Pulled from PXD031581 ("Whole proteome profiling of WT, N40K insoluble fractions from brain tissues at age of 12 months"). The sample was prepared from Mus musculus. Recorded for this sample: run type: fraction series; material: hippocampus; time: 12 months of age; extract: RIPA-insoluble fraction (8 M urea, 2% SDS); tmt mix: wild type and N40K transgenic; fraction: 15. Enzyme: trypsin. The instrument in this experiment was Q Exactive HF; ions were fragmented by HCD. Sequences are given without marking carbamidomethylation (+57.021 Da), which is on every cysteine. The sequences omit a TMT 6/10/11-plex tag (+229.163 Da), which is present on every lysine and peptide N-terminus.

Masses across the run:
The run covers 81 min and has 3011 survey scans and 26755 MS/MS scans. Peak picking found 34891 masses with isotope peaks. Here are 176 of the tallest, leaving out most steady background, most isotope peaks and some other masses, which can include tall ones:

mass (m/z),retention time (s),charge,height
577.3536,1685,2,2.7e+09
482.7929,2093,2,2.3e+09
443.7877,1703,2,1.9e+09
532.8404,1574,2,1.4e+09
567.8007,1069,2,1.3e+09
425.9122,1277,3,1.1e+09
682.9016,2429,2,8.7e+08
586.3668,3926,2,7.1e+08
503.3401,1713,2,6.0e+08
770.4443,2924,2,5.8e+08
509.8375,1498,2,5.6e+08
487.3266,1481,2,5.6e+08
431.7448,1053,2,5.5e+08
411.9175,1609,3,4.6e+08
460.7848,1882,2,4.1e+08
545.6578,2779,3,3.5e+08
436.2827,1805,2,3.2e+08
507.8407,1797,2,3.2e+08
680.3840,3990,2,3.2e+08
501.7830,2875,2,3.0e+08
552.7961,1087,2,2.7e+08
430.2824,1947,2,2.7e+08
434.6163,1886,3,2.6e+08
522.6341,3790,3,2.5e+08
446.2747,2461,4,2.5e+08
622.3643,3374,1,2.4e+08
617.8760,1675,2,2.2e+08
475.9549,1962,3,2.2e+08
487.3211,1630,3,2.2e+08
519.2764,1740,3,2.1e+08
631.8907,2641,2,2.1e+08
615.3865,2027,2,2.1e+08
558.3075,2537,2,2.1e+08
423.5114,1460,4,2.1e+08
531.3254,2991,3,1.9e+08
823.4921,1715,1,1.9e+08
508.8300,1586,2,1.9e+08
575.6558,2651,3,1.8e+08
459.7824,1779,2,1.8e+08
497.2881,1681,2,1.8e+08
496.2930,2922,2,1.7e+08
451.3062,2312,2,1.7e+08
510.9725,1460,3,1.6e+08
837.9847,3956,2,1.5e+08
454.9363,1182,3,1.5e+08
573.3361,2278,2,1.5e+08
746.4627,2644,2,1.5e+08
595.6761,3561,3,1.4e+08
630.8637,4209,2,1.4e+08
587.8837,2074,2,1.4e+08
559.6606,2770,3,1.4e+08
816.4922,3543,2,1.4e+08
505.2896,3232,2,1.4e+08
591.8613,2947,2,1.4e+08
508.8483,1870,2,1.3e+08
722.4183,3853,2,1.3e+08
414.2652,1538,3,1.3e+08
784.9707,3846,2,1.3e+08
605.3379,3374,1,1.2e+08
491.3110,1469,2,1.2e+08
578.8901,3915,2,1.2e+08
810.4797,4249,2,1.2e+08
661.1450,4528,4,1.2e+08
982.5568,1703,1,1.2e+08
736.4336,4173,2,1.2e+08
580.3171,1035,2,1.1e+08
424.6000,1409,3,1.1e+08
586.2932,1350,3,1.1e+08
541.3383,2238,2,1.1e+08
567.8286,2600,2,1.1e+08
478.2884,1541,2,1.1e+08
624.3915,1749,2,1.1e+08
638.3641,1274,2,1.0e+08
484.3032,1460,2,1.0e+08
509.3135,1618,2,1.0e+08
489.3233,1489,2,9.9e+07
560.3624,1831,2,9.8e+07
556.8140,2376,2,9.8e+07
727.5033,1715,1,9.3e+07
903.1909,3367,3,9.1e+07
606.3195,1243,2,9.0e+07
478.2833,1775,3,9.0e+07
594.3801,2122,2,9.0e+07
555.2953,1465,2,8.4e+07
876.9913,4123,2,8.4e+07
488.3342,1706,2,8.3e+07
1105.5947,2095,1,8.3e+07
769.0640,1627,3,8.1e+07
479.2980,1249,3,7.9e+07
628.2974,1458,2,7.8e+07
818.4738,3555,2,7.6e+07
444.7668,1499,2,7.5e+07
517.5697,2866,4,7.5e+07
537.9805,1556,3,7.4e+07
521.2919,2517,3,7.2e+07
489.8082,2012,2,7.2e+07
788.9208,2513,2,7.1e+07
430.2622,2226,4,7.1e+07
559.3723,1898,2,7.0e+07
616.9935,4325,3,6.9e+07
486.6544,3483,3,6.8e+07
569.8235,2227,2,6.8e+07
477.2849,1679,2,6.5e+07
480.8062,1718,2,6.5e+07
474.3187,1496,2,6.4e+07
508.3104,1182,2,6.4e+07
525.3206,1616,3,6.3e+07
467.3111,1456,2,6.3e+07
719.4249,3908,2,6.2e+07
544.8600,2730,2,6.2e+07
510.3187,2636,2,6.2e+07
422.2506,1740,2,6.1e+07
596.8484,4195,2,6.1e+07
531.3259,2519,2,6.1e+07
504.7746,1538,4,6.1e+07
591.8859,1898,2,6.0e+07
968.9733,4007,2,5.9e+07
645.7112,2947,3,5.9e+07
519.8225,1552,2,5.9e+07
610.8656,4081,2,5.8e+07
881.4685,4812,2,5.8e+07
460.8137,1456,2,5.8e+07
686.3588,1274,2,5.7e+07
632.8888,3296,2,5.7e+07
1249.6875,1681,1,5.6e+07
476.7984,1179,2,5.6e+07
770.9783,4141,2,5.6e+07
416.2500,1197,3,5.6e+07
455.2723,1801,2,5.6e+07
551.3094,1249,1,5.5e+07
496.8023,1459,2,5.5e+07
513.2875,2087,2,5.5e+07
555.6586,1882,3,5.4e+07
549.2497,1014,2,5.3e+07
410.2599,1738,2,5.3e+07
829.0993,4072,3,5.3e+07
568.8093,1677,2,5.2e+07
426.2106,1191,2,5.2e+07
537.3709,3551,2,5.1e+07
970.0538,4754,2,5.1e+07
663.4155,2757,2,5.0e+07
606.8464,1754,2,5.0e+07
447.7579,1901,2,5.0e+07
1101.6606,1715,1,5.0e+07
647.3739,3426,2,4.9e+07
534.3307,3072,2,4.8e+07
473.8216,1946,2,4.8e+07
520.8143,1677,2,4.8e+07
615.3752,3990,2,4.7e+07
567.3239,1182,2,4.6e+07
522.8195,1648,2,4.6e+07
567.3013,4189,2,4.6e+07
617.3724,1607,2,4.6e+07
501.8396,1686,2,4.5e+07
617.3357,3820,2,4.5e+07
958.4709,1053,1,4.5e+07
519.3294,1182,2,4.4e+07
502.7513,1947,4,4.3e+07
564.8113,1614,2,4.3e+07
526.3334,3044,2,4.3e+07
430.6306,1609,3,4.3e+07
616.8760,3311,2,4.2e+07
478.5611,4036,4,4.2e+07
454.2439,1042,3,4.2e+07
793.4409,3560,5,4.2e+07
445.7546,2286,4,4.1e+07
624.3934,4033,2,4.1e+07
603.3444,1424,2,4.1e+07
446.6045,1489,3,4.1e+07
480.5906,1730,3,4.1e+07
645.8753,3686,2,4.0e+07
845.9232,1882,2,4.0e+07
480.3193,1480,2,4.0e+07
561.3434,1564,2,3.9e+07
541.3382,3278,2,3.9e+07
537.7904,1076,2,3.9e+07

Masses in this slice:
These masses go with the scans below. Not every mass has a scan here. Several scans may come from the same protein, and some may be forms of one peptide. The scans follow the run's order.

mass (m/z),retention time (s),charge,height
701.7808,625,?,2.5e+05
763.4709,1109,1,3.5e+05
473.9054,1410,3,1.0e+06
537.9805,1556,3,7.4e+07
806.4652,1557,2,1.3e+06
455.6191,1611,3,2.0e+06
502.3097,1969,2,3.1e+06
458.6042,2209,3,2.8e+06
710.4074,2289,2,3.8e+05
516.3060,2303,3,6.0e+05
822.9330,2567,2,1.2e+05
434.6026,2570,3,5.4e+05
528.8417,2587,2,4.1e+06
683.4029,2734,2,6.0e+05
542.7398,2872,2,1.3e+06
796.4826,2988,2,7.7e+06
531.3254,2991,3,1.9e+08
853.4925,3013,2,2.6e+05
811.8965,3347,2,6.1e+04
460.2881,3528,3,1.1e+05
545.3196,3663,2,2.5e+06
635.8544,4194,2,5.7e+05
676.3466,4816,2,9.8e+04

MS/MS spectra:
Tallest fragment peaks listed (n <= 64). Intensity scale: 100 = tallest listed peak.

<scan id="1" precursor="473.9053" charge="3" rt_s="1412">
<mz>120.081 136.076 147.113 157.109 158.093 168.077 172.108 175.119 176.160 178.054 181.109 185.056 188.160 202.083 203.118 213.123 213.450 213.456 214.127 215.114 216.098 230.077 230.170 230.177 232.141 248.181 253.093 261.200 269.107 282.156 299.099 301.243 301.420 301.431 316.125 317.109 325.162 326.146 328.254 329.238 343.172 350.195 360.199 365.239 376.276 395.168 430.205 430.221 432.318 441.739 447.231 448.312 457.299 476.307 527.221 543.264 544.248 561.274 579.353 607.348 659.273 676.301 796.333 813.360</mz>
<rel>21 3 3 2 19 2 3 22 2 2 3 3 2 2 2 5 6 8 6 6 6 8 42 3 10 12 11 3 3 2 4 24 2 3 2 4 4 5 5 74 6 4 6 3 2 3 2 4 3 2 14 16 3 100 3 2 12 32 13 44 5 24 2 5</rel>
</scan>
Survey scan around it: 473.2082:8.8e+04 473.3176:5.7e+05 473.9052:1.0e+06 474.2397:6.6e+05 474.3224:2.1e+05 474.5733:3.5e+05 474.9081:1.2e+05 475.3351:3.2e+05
Possible identities:
* VFMHDNSQGR | near certain
Labelled peaks: 120.081 imm. F, 157.109 y1-H2O, 158.093 y1-NH3, 175.119 y1, 202.083 int NS, 215.114 y2-NH3, 216.098 int SQ, 230.077 int DN, 230.170 tag ion, 232.141 y2, 253.093 int HD, 269.107 int MH, 299.099 int DNS-H2O, 301.243 a1, 317.109 int DNS, 329.238 b1, 343.172 y3-NH3, 360.199 y3, 430.205 y4-NH3, 430.221 b5^2, 447.231 y4, 448.312 a2, 476.307 b2, 543.264 y5-H2O, 544.248 y5-NH3, 561.274 y5, 579.353 a3, 607.348 b3, 659.273 y6-NH3, 676.301 y6, 796.333 y7-NH3, 813.360 y7

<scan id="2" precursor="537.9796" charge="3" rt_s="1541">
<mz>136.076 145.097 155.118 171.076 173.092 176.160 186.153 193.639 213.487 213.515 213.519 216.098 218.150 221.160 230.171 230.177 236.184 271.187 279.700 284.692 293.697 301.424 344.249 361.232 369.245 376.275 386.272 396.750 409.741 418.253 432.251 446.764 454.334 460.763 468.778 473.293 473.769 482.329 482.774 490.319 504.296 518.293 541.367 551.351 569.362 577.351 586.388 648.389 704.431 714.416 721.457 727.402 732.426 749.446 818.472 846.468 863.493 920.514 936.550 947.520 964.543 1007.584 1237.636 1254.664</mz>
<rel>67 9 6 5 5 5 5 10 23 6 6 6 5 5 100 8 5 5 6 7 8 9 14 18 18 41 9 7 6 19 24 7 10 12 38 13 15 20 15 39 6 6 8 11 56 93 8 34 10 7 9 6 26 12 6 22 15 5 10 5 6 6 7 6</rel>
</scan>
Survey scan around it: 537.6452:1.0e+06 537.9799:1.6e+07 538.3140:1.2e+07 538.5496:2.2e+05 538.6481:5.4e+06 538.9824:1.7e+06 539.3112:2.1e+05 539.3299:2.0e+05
Possible identities:
* RLSYNTASNK | near certain
Labelled peaks: 136.076 imm. Y, 145.097 int TA-CO, 173.092 int TA, 193.639 b1^2, 216.098 int NT, 230.171 tag ion, 284.692 b3-H2O^2, 293.697 b3^2, 376.275 y1, 386.272 b1, 432.251 b5^2, 473.293 y2-NH3, 473.769 b6-H2O^2, 482.329 b2-NH3, 482.774 b6^2, 490.319 y2, 518.293 b7^2, 569.362 b3-NH3, 577.351 y3, 586.388 b3, 648.389 y4, 721.457 a4, 732.426 b4-NH3, 749.446 b4, 846.468 b5-NH3, 863.493 b5, 936.550 a6, 947.520 b6-NH3, 964.543 b6

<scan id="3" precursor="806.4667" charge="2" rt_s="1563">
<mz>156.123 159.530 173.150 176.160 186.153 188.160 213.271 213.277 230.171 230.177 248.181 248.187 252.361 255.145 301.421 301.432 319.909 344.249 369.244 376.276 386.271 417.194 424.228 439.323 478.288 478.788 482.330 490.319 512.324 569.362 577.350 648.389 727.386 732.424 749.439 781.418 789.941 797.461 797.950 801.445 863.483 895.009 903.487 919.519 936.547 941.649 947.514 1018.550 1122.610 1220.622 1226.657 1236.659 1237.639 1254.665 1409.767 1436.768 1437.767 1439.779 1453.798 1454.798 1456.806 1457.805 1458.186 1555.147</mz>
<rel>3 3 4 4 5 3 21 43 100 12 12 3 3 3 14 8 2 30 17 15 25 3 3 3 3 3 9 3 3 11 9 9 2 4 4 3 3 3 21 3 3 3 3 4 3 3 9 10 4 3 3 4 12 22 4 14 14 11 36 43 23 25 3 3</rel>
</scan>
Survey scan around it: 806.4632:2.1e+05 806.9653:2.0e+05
Same neutral mass as scan 2, at another charge and at about the same time. The peaks in common include that scan's b1, y1, y2, y3 and y4.
Possible identities:
* RLSYNTASNK | near certain
Labelled peaks: 230.171 tag ion, 376.276 y1, 386.271 b1, 482.330 b2-NH3, 490.319 y2, 569.362 b3-NH3, 577.350 y3, 648.389 y4, 732.424 b4-NH3, 797.461 parent-H2O^2, 797.950 parent-NH3^2, 947.514 b6-NH3, 1018.550 b7-NH3, 1122.610 b8, 1226.657 y9, 1236.659 b9

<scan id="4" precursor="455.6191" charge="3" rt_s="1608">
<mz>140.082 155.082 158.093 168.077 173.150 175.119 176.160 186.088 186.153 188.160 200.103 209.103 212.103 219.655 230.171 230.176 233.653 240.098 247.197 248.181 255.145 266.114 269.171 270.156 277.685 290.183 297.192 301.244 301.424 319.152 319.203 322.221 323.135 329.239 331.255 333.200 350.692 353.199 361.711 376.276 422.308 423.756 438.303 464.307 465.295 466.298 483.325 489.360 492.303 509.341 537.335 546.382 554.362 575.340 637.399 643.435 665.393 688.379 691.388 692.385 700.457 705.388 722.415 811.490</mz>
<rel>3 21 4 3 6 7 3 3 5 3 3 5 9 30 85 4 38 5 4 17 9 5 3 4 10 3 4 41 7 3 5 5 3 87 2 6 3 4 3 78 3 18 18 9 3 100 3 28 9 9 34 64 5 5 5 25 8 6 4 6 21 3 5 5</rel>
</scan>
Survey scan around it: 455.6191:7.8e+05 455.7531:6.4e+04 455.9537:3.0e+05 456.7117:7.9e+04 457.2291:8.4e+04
Possible identities:
* VHAQGPGLK | near certain
Labelled peaks: 155.082 int GP, 158.093 int QG-CO, 186.088 int QG, 200.103 int AQ, 209.103 int HA, 212.103 int GPG, 230.171 tag ion, 233.653 b2^2, 269.171 b3^2, 301.244 a1, 322.221 y4^2, 329.239 b1, 333.200 b4^2, 353.199 b5-NH3^2, 361.711 b5^2, 376.276 y1, 438.303 a2, 466.298 b2, 489.360 y2, 509.341 a3, 537.335 b3, 546.382 y3, 637.399 a4, 643.435 y4, 665.393 b4, 700.457 y5, 705.388 b5-NH3, 722.415 b5, 811.490 y6-NH3

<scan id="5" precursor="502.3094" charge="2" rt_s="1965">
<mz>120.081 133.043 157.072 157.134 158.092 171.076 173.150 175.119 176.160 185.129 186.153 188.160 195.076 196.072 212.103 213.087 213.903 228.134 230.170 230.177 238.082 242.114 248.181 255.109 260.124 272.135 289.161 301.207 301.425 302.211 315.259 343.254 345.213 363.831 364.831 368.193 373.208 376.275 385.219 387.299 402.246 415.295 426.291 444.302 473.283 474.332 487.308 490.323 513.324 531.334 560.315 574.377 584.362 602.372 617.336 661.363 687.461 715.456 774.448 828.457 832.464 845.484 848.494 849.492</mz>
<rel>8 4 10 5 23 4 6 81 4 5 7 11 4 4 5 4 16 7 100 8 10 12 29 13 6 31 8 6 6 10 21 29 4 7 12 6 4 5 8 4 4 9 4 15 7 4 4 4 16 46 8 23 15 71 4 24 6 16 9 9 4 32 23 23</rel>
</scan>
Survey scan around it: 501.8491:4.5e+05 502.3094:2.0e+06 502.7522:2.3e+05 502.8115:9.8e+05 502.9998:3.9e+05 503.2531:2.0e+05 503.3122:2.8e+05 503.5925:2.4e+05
Possible identities:
* ITSALNR | toss-up
* LTSALNR | long shot
Labelled peaks, taking the likeliest candidate: 157.134 int AL-CO, 158.092 y1-NH3, 175.119 y1, 185.129 int AL, 228.134 int LN, 230.170 tag ion, 242.114 int TSA-H2O, 260.124 int TSA, 272.135 y2-NH3, 289.161 y2, 315.259 a1, 343.254 b1, 373.208 int TSAL, 385.219 y3-NH3, 402.246 y3, 426.291 b2-H2O, 444.302 b2, 473.283 y4, 513.324 b3-H2O, 531.334 b3, 560.315 y5, 574.377 a4, 584.362 b4-H2O, 602.372 b4, 661.363 y6, 687.461 a5, 715.456 b5

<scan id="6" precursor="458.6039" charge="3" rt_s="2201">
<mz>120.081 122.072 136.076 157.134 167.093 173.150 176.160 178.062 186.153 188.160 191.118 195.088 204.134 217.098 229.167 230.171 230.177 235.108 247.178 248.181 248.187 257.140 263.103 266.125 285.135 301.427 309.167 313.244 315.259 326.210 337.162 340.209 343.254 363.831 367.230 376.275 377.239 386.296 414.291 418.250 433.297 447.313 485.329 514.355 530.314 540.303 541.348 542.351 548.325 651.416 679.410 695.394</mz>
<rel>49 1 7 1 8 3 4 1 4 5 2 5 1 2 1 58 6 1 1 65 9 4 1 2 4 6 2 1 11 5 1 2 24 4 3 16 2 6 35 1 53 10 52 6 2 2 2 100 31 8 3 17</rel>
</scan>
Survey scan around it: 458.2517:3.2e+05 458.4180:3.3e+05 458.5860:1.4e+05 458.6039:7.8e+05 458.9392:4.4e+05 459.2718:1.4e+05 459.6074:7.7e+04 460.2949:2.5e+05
Possible identities:
* LAAGHFDGK | near certain
Labelled peaks: 120.081 imm. F, 167.093 int GH-CO, 195.088 int GH, 230.171 tag ion, 235.108 int FD-CO, 257.140 int HF-CO, 263.103 int FD, 266.125 int AGH, 285.135 int HF, 315.259 a1, 337.162 int AAGH, 340.209 b5^2, 343.254 b1, 376.275 y1, 386.296 a2, 414.291 b2, 433.297 y2, 485.329 b3, 514.355 a4, 530.314 y3-H2O, 542.351 b4, 548.325 y3, 651.416 a5, 679.410 b5, 695.394 y4

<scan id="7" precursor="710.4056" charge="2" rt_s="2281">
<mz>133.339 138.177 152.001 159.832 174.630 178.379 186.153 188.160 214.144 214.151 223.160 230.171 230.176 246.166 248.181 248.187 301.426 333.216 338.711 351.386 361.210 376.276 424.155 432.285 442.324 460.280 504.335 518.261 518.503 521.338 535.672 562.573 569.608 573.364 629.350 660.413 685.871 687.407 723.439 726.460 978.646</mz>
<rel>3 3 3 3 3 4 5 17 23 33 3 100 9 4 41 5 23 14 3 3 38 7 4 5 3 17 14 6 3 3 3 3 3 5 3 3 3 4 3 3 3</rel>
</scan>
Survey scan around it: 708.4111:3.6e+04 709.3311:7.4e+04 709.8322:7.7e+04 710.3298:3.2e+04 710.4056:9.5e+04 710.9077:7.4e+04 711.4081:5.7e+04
Possible identities:
* MVLNNDQK | near certain
Labelled peaks: 230.171 tag ion, 333.216 a1, 361.210 b1, 376.276 y1, 432.285 a2, 460.280 b2, 504.335 y2, 573.364 b3, 687.407 b4

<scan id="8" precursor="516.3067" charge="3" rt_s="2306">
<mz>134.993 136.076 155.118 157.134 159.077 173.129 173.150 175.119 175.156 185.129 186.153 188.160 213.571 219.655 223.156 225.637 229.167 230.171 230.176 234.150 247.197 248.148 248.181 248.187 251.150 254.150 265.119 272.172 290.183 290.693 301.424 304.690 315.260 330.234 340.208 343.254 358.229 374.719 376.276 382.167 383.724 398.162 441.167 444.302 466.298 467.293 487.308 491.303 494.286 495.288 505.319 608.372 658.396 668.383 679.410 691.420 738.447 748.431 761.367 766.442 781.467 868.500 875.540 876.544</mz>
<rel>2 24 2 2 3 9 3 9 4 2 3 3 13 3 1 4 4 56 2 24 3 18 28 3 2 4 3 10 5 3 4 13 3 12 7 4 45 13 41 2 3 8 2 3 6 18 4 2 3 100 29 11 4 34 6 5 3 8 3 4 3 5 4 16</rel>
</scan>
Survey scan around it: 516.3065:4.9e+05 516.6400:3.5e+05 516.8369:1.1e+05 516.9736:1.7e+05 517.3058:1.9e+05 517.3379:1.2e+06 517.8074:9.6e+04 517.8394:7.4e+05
Possible identities:
* QHLASIYEK | near certain
Labelled peaks: 136.076 imm. Y, 157.134 int LA-CO, 159.077 int AS, 185.129 int LA, 223.156 int HL-CO, 230.171 tag ion, 248.148 b2^2, 251.150 int HL, 304.690 b3^2, 330.234 a1, 340.208 b4^2, 358.229 b1, 374.719 b5-H2O^2, 376.276 y1, 383.724 b5^2, 467.293 a2, 487.308 y2-H2O, 495.288 b2, 505.319 y2, 608.372 b3, 668.383 y3, 679.410 b4, 738.447 a5, 748.431 b5-H2O, 766.442 b5, 781.467 y4, 868.500 y5

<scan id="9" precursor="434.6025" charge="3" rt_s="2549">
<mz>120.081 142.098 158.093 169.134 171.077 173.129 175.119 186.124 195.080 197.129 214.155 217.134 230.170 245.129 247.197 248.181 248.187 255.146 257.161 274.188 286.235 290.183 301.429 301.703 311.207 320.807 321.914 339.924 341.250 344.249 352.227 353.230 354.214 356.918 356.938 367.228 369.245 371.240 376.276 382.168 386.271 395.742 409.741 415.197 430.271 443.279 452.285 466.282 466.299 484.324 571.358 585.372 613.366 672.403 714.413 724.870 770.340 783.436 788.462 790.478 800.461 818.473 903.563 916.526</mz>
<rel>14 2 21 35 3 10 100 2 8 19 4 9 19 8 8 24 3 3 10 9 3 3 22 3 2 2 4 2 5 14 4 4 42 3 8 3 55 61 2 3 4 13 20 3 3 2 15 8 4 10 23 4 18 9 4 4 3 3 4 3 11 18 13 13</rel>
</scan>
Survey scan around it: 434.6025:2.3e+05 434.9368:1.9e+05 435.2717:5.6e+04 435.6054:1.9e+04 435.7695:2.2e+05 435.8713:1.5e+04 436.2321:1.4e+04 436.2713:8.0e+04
Possible identities:
* RPFTSIPVR | near certain
Labelled peaks: 120.081 imm. F, 158.093 y1-NH3, 169.134 int PV-CO, 175.119 y1, 186.124 y3^2, 197.129 int PV, 217.134 int PF-CO, 230.170 tag ion, 245.129 int PF, 257.161 y2-NH3, 274.188 y2, 353.230 y3-H2O, 354.214 y3-NH3, 371.240 y3, 386.271 b1, 409.741 b5^2, 466.282 b6^2, 466.299 b2-NH3, 484.324 y4, 571.358 y5, 613.366 b3-NH3, 672.403 y6, 714.413 b4-NH3, 790.478 a5, 800.461 b5-H2O, 818.473 b5, 916.526 y8

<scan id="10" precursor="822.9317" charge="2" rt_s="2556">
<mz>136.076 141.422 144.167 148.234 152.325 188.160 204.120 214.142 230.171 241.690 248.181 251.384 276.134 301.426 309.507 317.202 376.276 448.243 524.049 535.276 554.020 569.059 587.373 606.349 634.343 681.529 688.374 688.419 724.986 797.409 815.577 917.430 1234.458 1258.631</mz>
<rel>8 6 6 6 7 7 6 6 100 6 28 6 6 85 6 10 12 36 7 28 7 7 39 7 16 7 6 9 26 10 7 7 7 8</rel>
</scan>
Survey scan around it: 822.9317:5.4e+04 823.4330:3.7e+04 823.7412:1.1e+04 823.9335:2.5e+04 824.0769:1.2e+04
Possible identities:
* SMSVYCTPNK | near certain
Labelled peaks: 136.076 imm. Y, 230.171 tag ion, 317.202 b1, 376.276 y1, 448.243 b2, 535.276 b3, 587.373 y3, 606.349 a4, 634.343 b4, 688.419 y4, 797.409 b5

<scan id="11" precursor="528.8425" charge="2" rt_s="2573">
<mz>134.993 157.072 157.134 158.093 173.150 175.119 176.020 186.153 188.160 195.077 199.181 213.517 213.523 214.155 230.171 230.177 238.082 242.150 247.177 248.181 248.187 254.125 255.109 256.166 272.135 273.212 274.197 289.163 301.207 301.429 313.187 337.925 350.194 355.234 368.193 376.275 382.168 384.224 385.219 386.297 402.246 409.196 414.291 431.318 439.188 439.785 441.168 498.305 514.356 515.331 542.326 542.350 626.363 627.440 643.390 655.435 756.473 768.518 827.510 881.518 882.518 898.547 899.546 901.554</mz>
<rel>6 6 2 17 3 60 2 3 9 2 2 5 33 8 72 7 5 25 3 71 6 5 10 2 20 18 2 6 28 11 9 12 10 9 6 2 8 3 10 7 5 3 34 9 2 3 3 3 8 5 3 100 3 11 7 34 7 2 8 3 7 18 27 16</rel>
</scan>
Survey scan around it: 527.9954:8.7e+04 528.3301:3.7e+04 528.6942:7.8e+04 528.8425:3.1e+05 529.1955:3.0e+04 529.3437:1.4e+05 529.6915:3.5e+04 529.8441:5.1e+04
Possible identities:
* AIQIINR | near certain
Labelled peaks: 158.093 y1-NH3, 175.119 y1, 214.155 int IQ-CO, 230.171 tag ion, 242.150 int IQ, 272.135 y2-NH3, 273.212 a1, 289.163 y2, 301.207 b1, 355.234 int IQI, 385.219 y3-NH3, 386.297 a2, 402.246 y3, 414.291 b2, 498.305 y4-NH3, 514.356 a3, 515.331 y4, 542.350 b3, 626.363 y5-NH3, 627.440 a4, 643.390 y5, 655.435 b4, 756.473 y6, 768.518 b5

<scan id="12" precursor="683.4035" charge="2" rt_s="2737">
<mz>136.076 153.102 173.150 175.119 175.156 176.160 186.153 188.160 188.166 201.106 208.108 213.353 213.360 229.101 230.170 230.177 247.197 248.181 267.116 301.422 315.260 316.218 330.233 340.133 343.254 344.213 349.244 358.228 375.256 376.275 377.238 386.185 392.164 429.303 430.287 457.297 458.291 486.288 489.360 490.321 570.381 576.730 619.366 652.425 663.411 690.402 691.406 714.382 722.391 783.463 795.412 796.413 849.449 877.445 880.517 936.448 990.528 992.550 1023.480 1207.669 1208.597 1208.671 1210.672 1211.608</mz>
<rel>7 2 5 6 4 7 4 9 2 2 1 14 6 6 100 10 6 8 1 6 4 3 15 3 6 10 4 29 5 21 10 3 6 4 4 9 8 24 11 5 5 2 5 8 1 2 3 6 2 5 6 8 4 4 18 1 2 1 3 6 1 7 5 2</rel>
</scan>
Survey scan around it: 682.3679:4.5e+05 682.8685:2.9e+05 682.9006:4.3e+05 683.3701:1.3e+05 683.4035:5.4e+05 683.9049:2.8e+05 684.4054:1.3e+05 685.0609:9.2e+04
Possible identities:
* QQPMYLK | near certain
Labelled peaks: 136.076 imm. Y, 230.170 tag ion, 330.233 a1, 358.228 b1, 376.275 y1, 392.164 int PMY, 458.291 a2, 486.288 b2, 489.360 y2, 652.425 y3, 714.382 b4, 783.463 y4, 849.449 a5, 877.445 b5, 880.517 y5, 990.528 b6

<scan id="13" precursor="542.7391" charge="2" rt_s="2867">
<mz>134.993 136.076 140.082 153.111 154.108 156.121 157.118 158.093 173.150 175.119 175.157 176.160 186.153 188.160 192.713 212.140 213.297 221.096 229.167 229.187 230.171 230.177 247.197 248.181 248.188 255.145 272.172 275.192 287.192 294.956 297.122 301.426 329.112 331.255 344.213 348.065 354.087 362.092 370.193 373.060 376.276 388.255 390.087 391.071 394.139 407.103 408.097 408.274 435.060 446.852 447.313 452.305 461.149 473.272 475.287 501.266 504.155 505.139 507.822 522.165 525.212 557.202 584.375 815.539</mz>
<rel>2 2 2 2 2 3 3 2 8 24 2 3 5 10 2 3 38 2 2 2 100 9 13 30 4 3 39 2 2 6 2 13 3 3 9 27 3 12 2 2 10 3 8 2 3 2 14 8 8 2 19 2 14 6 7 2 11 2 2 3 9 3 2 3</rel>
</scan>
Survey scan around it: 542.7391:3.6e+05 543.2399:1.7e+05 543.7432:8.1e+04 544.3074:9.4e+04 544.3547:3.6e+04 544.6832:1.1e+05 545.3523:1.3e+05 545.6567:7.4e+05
Possible identities: no reliable match

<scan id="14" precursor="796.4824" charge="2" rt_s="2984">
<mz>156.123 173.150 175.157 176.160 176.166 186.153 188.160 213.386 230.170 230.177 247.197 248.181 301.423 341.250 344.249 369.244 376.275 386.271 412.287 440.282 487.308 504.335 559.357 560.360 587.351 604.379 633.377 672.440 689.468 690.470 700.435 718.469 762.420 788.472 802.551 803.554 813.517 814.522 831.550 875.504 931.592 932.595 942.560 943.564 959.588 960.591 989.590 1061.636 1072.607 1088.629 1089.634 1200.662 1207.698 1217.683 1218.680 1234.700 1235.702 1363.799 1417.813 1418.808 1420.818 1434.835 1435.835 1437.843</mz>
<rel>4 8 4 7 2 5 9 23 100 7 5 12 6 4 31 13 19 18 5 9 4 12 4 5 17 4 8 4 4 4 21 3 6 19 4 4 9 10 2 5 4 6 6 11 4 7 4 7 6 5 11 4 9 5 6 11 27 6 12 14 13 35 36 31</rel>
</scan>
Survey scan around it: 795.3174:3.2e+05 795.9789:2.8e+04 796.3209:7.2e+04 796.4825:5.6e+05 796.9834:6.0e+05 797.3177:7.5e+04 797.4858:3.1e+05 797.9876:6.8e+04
Possible identities:
* RAFLIEEQK | near certain
Labelled peaks: 230.170 tag ion, 376.275 y1, 386.271 b1, 440.282 b2-NH3, 487.308 y2-NH3, 504.335 y2, 587.351 b3-NH3, 604.379 b3, 633.377 y3, 700.435 b4-NH3, 762.420 y4, 813.517 b5-NH3, 875.504 y5, 931.592 a6, 942.560 b6-NH3, 959.588 b6, 1088.629 b7

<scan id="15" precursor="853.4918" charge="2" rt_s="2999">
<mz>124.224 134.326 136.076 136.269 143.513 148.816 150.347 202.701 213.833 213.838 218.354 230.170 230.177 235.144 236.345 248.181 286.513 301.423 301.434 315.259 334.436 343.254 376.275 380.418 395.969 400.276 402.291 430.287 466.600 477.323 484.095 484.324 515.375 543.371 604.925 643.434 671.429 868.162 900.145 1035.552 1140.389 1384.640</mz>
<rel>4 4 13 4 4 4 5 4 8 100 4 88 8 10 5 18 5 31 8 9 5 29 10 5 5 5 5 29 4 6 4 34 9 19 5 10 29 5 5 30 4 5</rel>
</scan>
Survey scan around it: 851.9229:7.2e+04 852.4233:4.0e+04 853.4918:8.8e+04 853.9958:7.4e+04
Possible identities:
* LSLQPSSGETTK | near certain
Labelled peaks: 230.170 tag ion, 315.259 a1, 343.254 b1, 376.275 y1, 402.291 a2, 430.287 b2, 477.323 y2, 515.375 a3, 543.371 b3, 643.434 a4, 671.429 b4, 1035.552 y8

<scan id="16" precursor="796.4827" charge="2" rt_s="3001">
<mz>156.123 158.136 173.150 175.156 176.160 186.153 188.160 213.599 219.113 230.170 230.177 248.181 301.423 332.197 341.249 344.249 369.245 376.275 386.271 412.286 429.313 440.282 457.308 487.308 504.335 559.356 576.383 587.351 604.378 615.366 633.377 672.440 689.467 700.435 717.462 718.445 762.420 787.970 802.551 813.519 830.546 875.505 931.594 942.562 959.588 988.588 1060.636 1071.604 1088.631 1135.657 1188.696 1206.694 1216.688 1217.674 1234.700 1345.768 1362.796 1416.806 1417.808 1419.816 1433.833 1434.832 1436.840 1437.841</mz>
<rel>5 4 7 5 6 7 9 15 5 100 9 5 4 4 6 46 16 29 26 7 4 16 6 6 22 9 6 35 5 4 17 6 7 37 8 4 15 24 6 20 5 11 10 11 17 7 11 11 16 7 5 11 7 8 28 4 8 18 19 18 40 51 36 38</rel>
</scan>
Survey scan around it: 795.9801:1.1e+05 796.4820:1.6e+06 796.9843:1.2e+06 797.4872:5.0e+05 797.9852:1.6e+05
The same precursor as scan 14 and at about the same time. Recurring here: scan 14's b3, b6, b7, y1, y2, y3, y4 and y5.
Possible identities:
* RAFLIEEQK | near certain
Labelled peaks: 230.170 tag ion, 332.197 int AFL, 376.275 y1, 386.271 b1, 429.313 a2, 440.282 b2-NH3, 457.308 b2, 487.308 y2-NH3, 504.335 y2, 576.383 a3, 587.351 b3-NH3, 604.378 b3, 615.366 y3-H2O, 633.377 y3, 689.467 a4, 700.435 b4-NH3, 717.462 b4, 762.420 y4, 787.970 parent-NH3^2, 802.551 a5, 813.519 b5-NH3, 830.546 b5, 875.505 y5, 931.594 a6, 942.562 b6-NH3, 959.588 b6, 988.588 y6, 1060.636 a7, 1071.604 b7-NH3, 1088.631 b7, 1135.657 y7, 1188.696 a8, 1206.694 y8, 1216.688 b8

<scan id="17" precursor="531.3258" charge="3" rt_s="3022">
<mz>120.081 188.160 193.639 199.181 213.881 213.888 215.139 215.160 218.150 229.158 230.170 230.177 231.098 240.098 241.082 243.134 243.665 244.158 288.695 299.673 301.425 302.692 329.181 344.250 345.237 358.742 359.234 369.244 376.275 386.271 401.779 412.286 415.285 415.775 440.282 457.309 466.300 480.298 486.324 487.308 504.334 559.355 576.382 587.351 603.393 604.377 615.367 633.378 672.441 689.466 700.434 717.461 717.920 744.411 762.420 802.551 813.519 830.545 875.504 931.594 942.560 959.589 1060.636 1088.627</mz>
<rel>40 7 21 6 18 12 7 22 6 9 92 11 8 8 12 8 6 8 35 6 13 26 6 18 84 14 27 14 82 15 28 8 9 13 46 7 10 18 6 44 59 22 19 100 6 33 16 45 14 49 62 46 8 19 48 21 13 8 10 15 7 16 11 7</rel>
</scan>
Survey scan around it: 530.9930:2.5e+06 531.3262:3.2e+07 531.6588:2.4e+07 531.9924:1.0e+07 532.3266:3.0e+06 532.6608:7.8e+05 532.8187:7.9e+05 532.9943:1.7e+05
Same neutral mass as scan 16, in a different charge state and at about the same time. The peaks in common include scan 16's b5, b6, b7, y1, y2, y3, y4 and y5.
Possible identities:
* RAFLIEEQK | near certain
Labelled peaks: 120.081 imm. F, 193.639 b1^2, 215.139 int IE-CO, 229.158 b2^2, 230.170 tag ion, 243.134 int IE, 244.158 y2-NH3^2, 302.692 b3^2, 359.234 b4^2, 376.275 y1, 386.271 b1, 415.775 b5^2, 440.282 b2-NH3, 457.309 b2, 480.298 b6^2, 486.324 y2-H2O, 487.308 y2-NH3, 504.334 y2, 576.382 a3, 587.351 b3-NH3, 604.377 b3, 615.367 y3-H2O, 633.378 y3, 689.466 a4, 700.434 b4-NH3, 717.461 b4, 744.411 y4-H2O, 762.420 y4, 802.551 a5, 813.519 b5-NH3, 830.545 b5, 875.504 y5, 931.594 a6, 942.560 b6-NH3, 959.589 b6, 1060.636 a7, 1088.627 b7

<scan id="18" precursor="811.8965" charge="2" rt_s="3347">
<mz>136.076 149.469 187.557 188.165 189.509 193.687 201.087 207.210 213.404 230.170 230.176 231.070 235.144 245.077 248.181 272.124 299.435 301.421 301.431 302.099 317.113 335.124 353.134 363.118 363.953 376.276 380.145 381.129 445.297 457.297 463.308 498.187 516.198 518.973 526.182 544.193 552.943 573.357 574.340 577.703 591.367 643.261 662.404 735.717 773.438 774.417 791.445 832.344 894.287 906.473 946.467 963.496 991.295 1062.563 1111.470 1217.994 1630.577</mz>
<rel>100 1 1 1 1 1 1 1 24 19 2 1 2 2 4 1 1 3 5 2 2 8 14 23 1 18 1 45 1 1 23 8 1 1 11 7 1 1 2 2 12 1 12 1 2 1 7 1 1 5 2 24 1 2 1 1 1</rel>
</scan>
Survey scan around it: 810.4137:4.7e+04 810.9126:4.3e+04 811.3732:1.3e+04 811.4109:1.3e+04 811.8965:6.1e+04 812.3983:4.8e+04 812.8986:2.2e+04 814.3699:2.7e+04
Possible identities: unidentified

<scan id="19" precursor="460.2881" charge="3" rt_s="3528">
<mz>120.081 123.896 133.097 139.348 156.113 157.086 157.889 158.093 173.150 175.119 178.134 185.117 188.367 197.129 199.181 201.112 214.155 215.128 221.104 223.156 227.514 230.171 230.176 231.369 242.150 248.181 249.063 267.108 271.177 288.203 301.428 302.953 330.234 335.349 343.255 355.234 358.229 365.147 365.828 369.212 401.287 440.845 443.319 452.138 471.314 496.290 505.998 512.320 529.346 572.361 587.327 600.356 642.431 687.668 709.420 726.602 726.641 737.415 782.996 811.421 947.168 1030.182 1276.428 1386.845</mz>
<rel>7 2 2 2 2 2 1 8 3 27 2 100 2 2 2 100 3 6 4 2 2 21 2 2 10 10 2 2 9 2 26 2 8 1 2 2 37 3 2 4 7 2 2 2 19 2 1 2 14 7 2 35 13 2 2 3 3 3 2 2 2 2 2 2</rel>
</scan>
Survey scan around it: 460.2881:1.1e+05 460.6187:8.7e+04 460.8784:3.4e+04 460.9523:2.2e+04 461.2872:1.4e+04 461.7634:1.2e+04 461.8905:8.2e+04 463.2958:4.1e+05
Possible identities:
* QLEHLQLLR | very likely
Labelled peaks: 158.093 y1-NH3, 175.119 y1, 230.171 tag ion, 271.177 y2-NH3, 288.203 y2, 330.234 a1, 355.234 int LQL, 358.229 b1, 369.212 b4^2, 401.287 y3, 443.319 a2, 471.314 b2, 512.320 y4-NH3, 529.346 y4, 572.361 a3, 600.356 b3, 642.431 y5, 709.420 a4, 737.415 b4

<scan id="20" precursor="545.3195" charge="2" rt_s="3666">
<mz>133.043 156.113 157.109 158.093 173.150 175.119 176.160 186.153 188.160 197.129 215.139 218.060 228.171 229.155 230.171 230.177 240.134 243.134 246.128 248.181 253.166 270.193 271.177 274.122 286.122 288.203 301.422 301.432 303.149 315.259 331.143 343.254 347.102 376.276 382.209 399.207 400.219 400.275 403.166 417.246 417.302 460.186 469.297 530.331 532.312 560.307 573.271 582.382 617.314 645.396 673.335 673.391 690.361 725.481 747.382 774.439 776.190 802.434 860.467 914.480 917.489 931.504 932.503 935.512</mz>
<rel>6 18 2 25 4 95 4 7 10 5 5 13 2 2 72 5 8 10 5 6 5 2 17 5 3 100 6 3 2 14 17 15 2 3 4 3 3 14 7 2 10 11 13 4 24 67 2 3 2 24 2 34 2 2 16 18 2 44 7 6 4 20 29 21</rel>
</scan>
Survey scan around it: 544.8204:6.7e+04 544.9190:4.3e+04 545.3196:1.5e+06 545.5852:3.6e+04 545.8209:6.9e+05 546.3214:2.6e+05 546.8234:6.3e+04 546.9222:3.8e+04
Possible identities:
* LGCLEIR | toss-up
* LGCLELR | toss-up
Labelled peaks, taking the likeliest candidate: 133.043 imm. C(cam), 157.109 y1-H2O, 158.093 y1-NH3, 175.119 y1, 215.139 int LE-CO, 218.060 int GC, 230.171 tag ion, 243.134 int LE, 246.128 int CL-CO, 270.193 y2-H2O, 271.177 y2-NH3, 274.122 int CL, 288.203 y2, 315.259 a1, 331.143 int GCL, 343.254 b1, 400.219 y3-NH3, 400.275 b2, 403.166 int CLE, 417.246 y3, 460.186 int GCLE, 530.331 y4, 532.312 a3, 560.307 b3, 645.396 a4, 673.335 y5-NH3, 673.391 b4, 690.361 y5, 747.382 y6, 774.439 a5, 802.434 b5

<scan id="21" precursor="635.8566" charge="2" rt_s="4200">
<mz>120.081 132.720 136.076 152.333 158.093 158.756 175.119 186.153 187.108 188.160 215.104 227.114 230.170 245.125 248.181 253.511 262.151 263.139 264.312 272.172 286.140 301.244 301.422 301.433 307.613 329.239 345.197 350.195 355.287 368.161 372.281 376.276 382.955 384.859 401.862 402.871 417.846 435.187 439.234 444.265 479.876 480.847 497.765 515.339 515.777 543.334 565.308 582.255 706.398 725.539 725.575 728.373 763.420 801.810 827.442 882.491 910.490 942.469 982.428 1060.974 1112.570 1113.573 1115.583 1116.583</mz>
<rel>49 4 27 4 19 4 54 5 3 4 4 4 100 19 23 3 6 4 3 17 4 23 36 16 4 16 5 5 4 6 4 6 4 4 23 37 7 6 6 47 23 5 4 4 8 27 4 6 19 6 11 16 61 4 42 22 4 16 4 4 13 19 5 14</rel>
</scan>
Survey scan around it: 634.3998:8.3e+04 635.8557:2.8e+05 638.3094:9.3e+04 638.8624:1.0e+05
Possible identities:
* VDVYGFVSR | near certain
Labelled peaks: 120.081 imm. F, 136.076 imm. Y, 158.093 y1-NH3, 175.119 y1, 187.108 int VS, 215.104 int DV, 230.170 tag ion, 245.125 y2-NH3, 262.151 y2, 263.139 int VY, 301.244 a1, 329.239 b1, 368.161 int YGF, 435.187 int DVYG, 444.265 b2, 515.339 a3, 543.334 b3, 565.308 y5, 706.398 b4, 728.373 y6, 763.420 b5, 827.442 y7, 882.491 a6, 910.490 b6, 942.469 y8

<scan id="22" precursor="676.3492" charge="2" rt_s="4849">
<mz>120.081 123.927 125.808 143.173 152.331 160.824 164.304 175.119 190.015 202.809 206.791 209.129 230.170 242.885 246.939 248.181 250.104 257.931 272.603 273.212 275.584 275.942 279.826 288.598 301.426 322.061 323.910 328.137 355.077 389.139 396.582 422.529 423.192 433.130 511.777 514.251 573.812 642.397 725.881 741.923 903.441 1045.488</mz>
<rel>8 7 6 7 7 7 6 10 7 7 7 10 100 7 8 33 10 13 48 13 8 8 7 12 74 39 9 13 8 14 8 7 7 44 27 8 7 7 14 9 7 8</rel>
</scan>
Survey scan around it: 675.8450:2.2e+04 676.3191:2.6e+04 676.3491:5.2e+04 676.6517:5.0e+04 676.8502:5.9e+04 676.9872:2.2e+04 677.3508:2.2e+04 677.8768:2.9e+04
Possible identities: no reliable match

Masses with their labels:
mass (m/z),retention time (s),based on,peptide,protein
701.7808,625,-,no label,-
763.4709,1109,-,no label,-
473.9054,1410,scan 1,VFMHDNSQGR,Mtor
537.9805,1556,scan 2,RLSYNTASNK,Rpl34
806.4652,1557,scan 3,RLSYNTASNK,Rpl34
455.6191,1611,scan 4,VHAQGPGLK,Flnb
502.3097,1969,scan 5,ITSALNR (I or L uncertain),Rasgrf2 (or a close relative)
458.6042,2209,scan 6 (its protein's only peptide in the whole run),LAAGHFDGK,Nmral1 (rests on one peptide)
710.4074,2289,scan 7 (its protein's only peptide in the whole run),MVLNNDQK,Thbs4 (rests on one peptide)
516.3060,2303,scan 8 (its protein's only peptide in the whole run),QHLASIYEK,Cops4 (rests on one peptide)
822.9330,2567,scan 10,SMSVYCTPNK,Atp2a2
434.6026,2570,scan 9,RPFTSIPVR,Rasgrf2
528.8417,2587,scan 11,AIQIINR,Mtor
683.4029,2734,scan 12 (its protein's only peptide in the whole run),QQPMYLK,Kri1 (rests on one peptide)
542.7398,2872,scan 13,no label,-
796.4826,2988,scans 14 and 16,RAFLIEEQK,Rpl34
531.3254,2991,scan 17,RAFLIEEQK,Rpl34
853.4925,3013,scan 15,LSLQPSSGETTK,Il16
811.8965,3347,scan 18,no label,-
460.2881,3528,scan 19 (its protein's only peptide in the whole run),QLEHLQLLR,Rab11fip3 (or a close relative) (rests on one peptide)
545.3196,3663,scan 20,LGCLEIR (I or L uncertain),Ptk2 (or a close relative)
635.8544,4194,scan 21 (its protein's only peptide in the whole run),VDVYGFVSR,Ptpra (rests on one peptide)
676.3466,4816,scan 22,no label,-

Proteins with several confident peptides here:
- Scans 1 and 11: 2 peptides of Serine/threonine-protein kinase mTOR (Mtor, Q9JLN9). These scans cover residues 1081-1090 and 2497-2503 of its 2549 residues.
- Scans 2, 3, 14, 16 and 17: 2 peptides of Large ribosomal subunit protein eL34 (Rpl34, Q9D1R9). These scans cover residues 10-19 and 93-101 of its 117 residues.
- Scans 5 and 9: 2 peptides of Ras-specific guanine nucleotide-releasing factor 2 (Rasgrf2, P70392). These scans cover residues 688-696 and 1048-1054 of its 1189 residues. 1 of the peptides could also come from a close relative.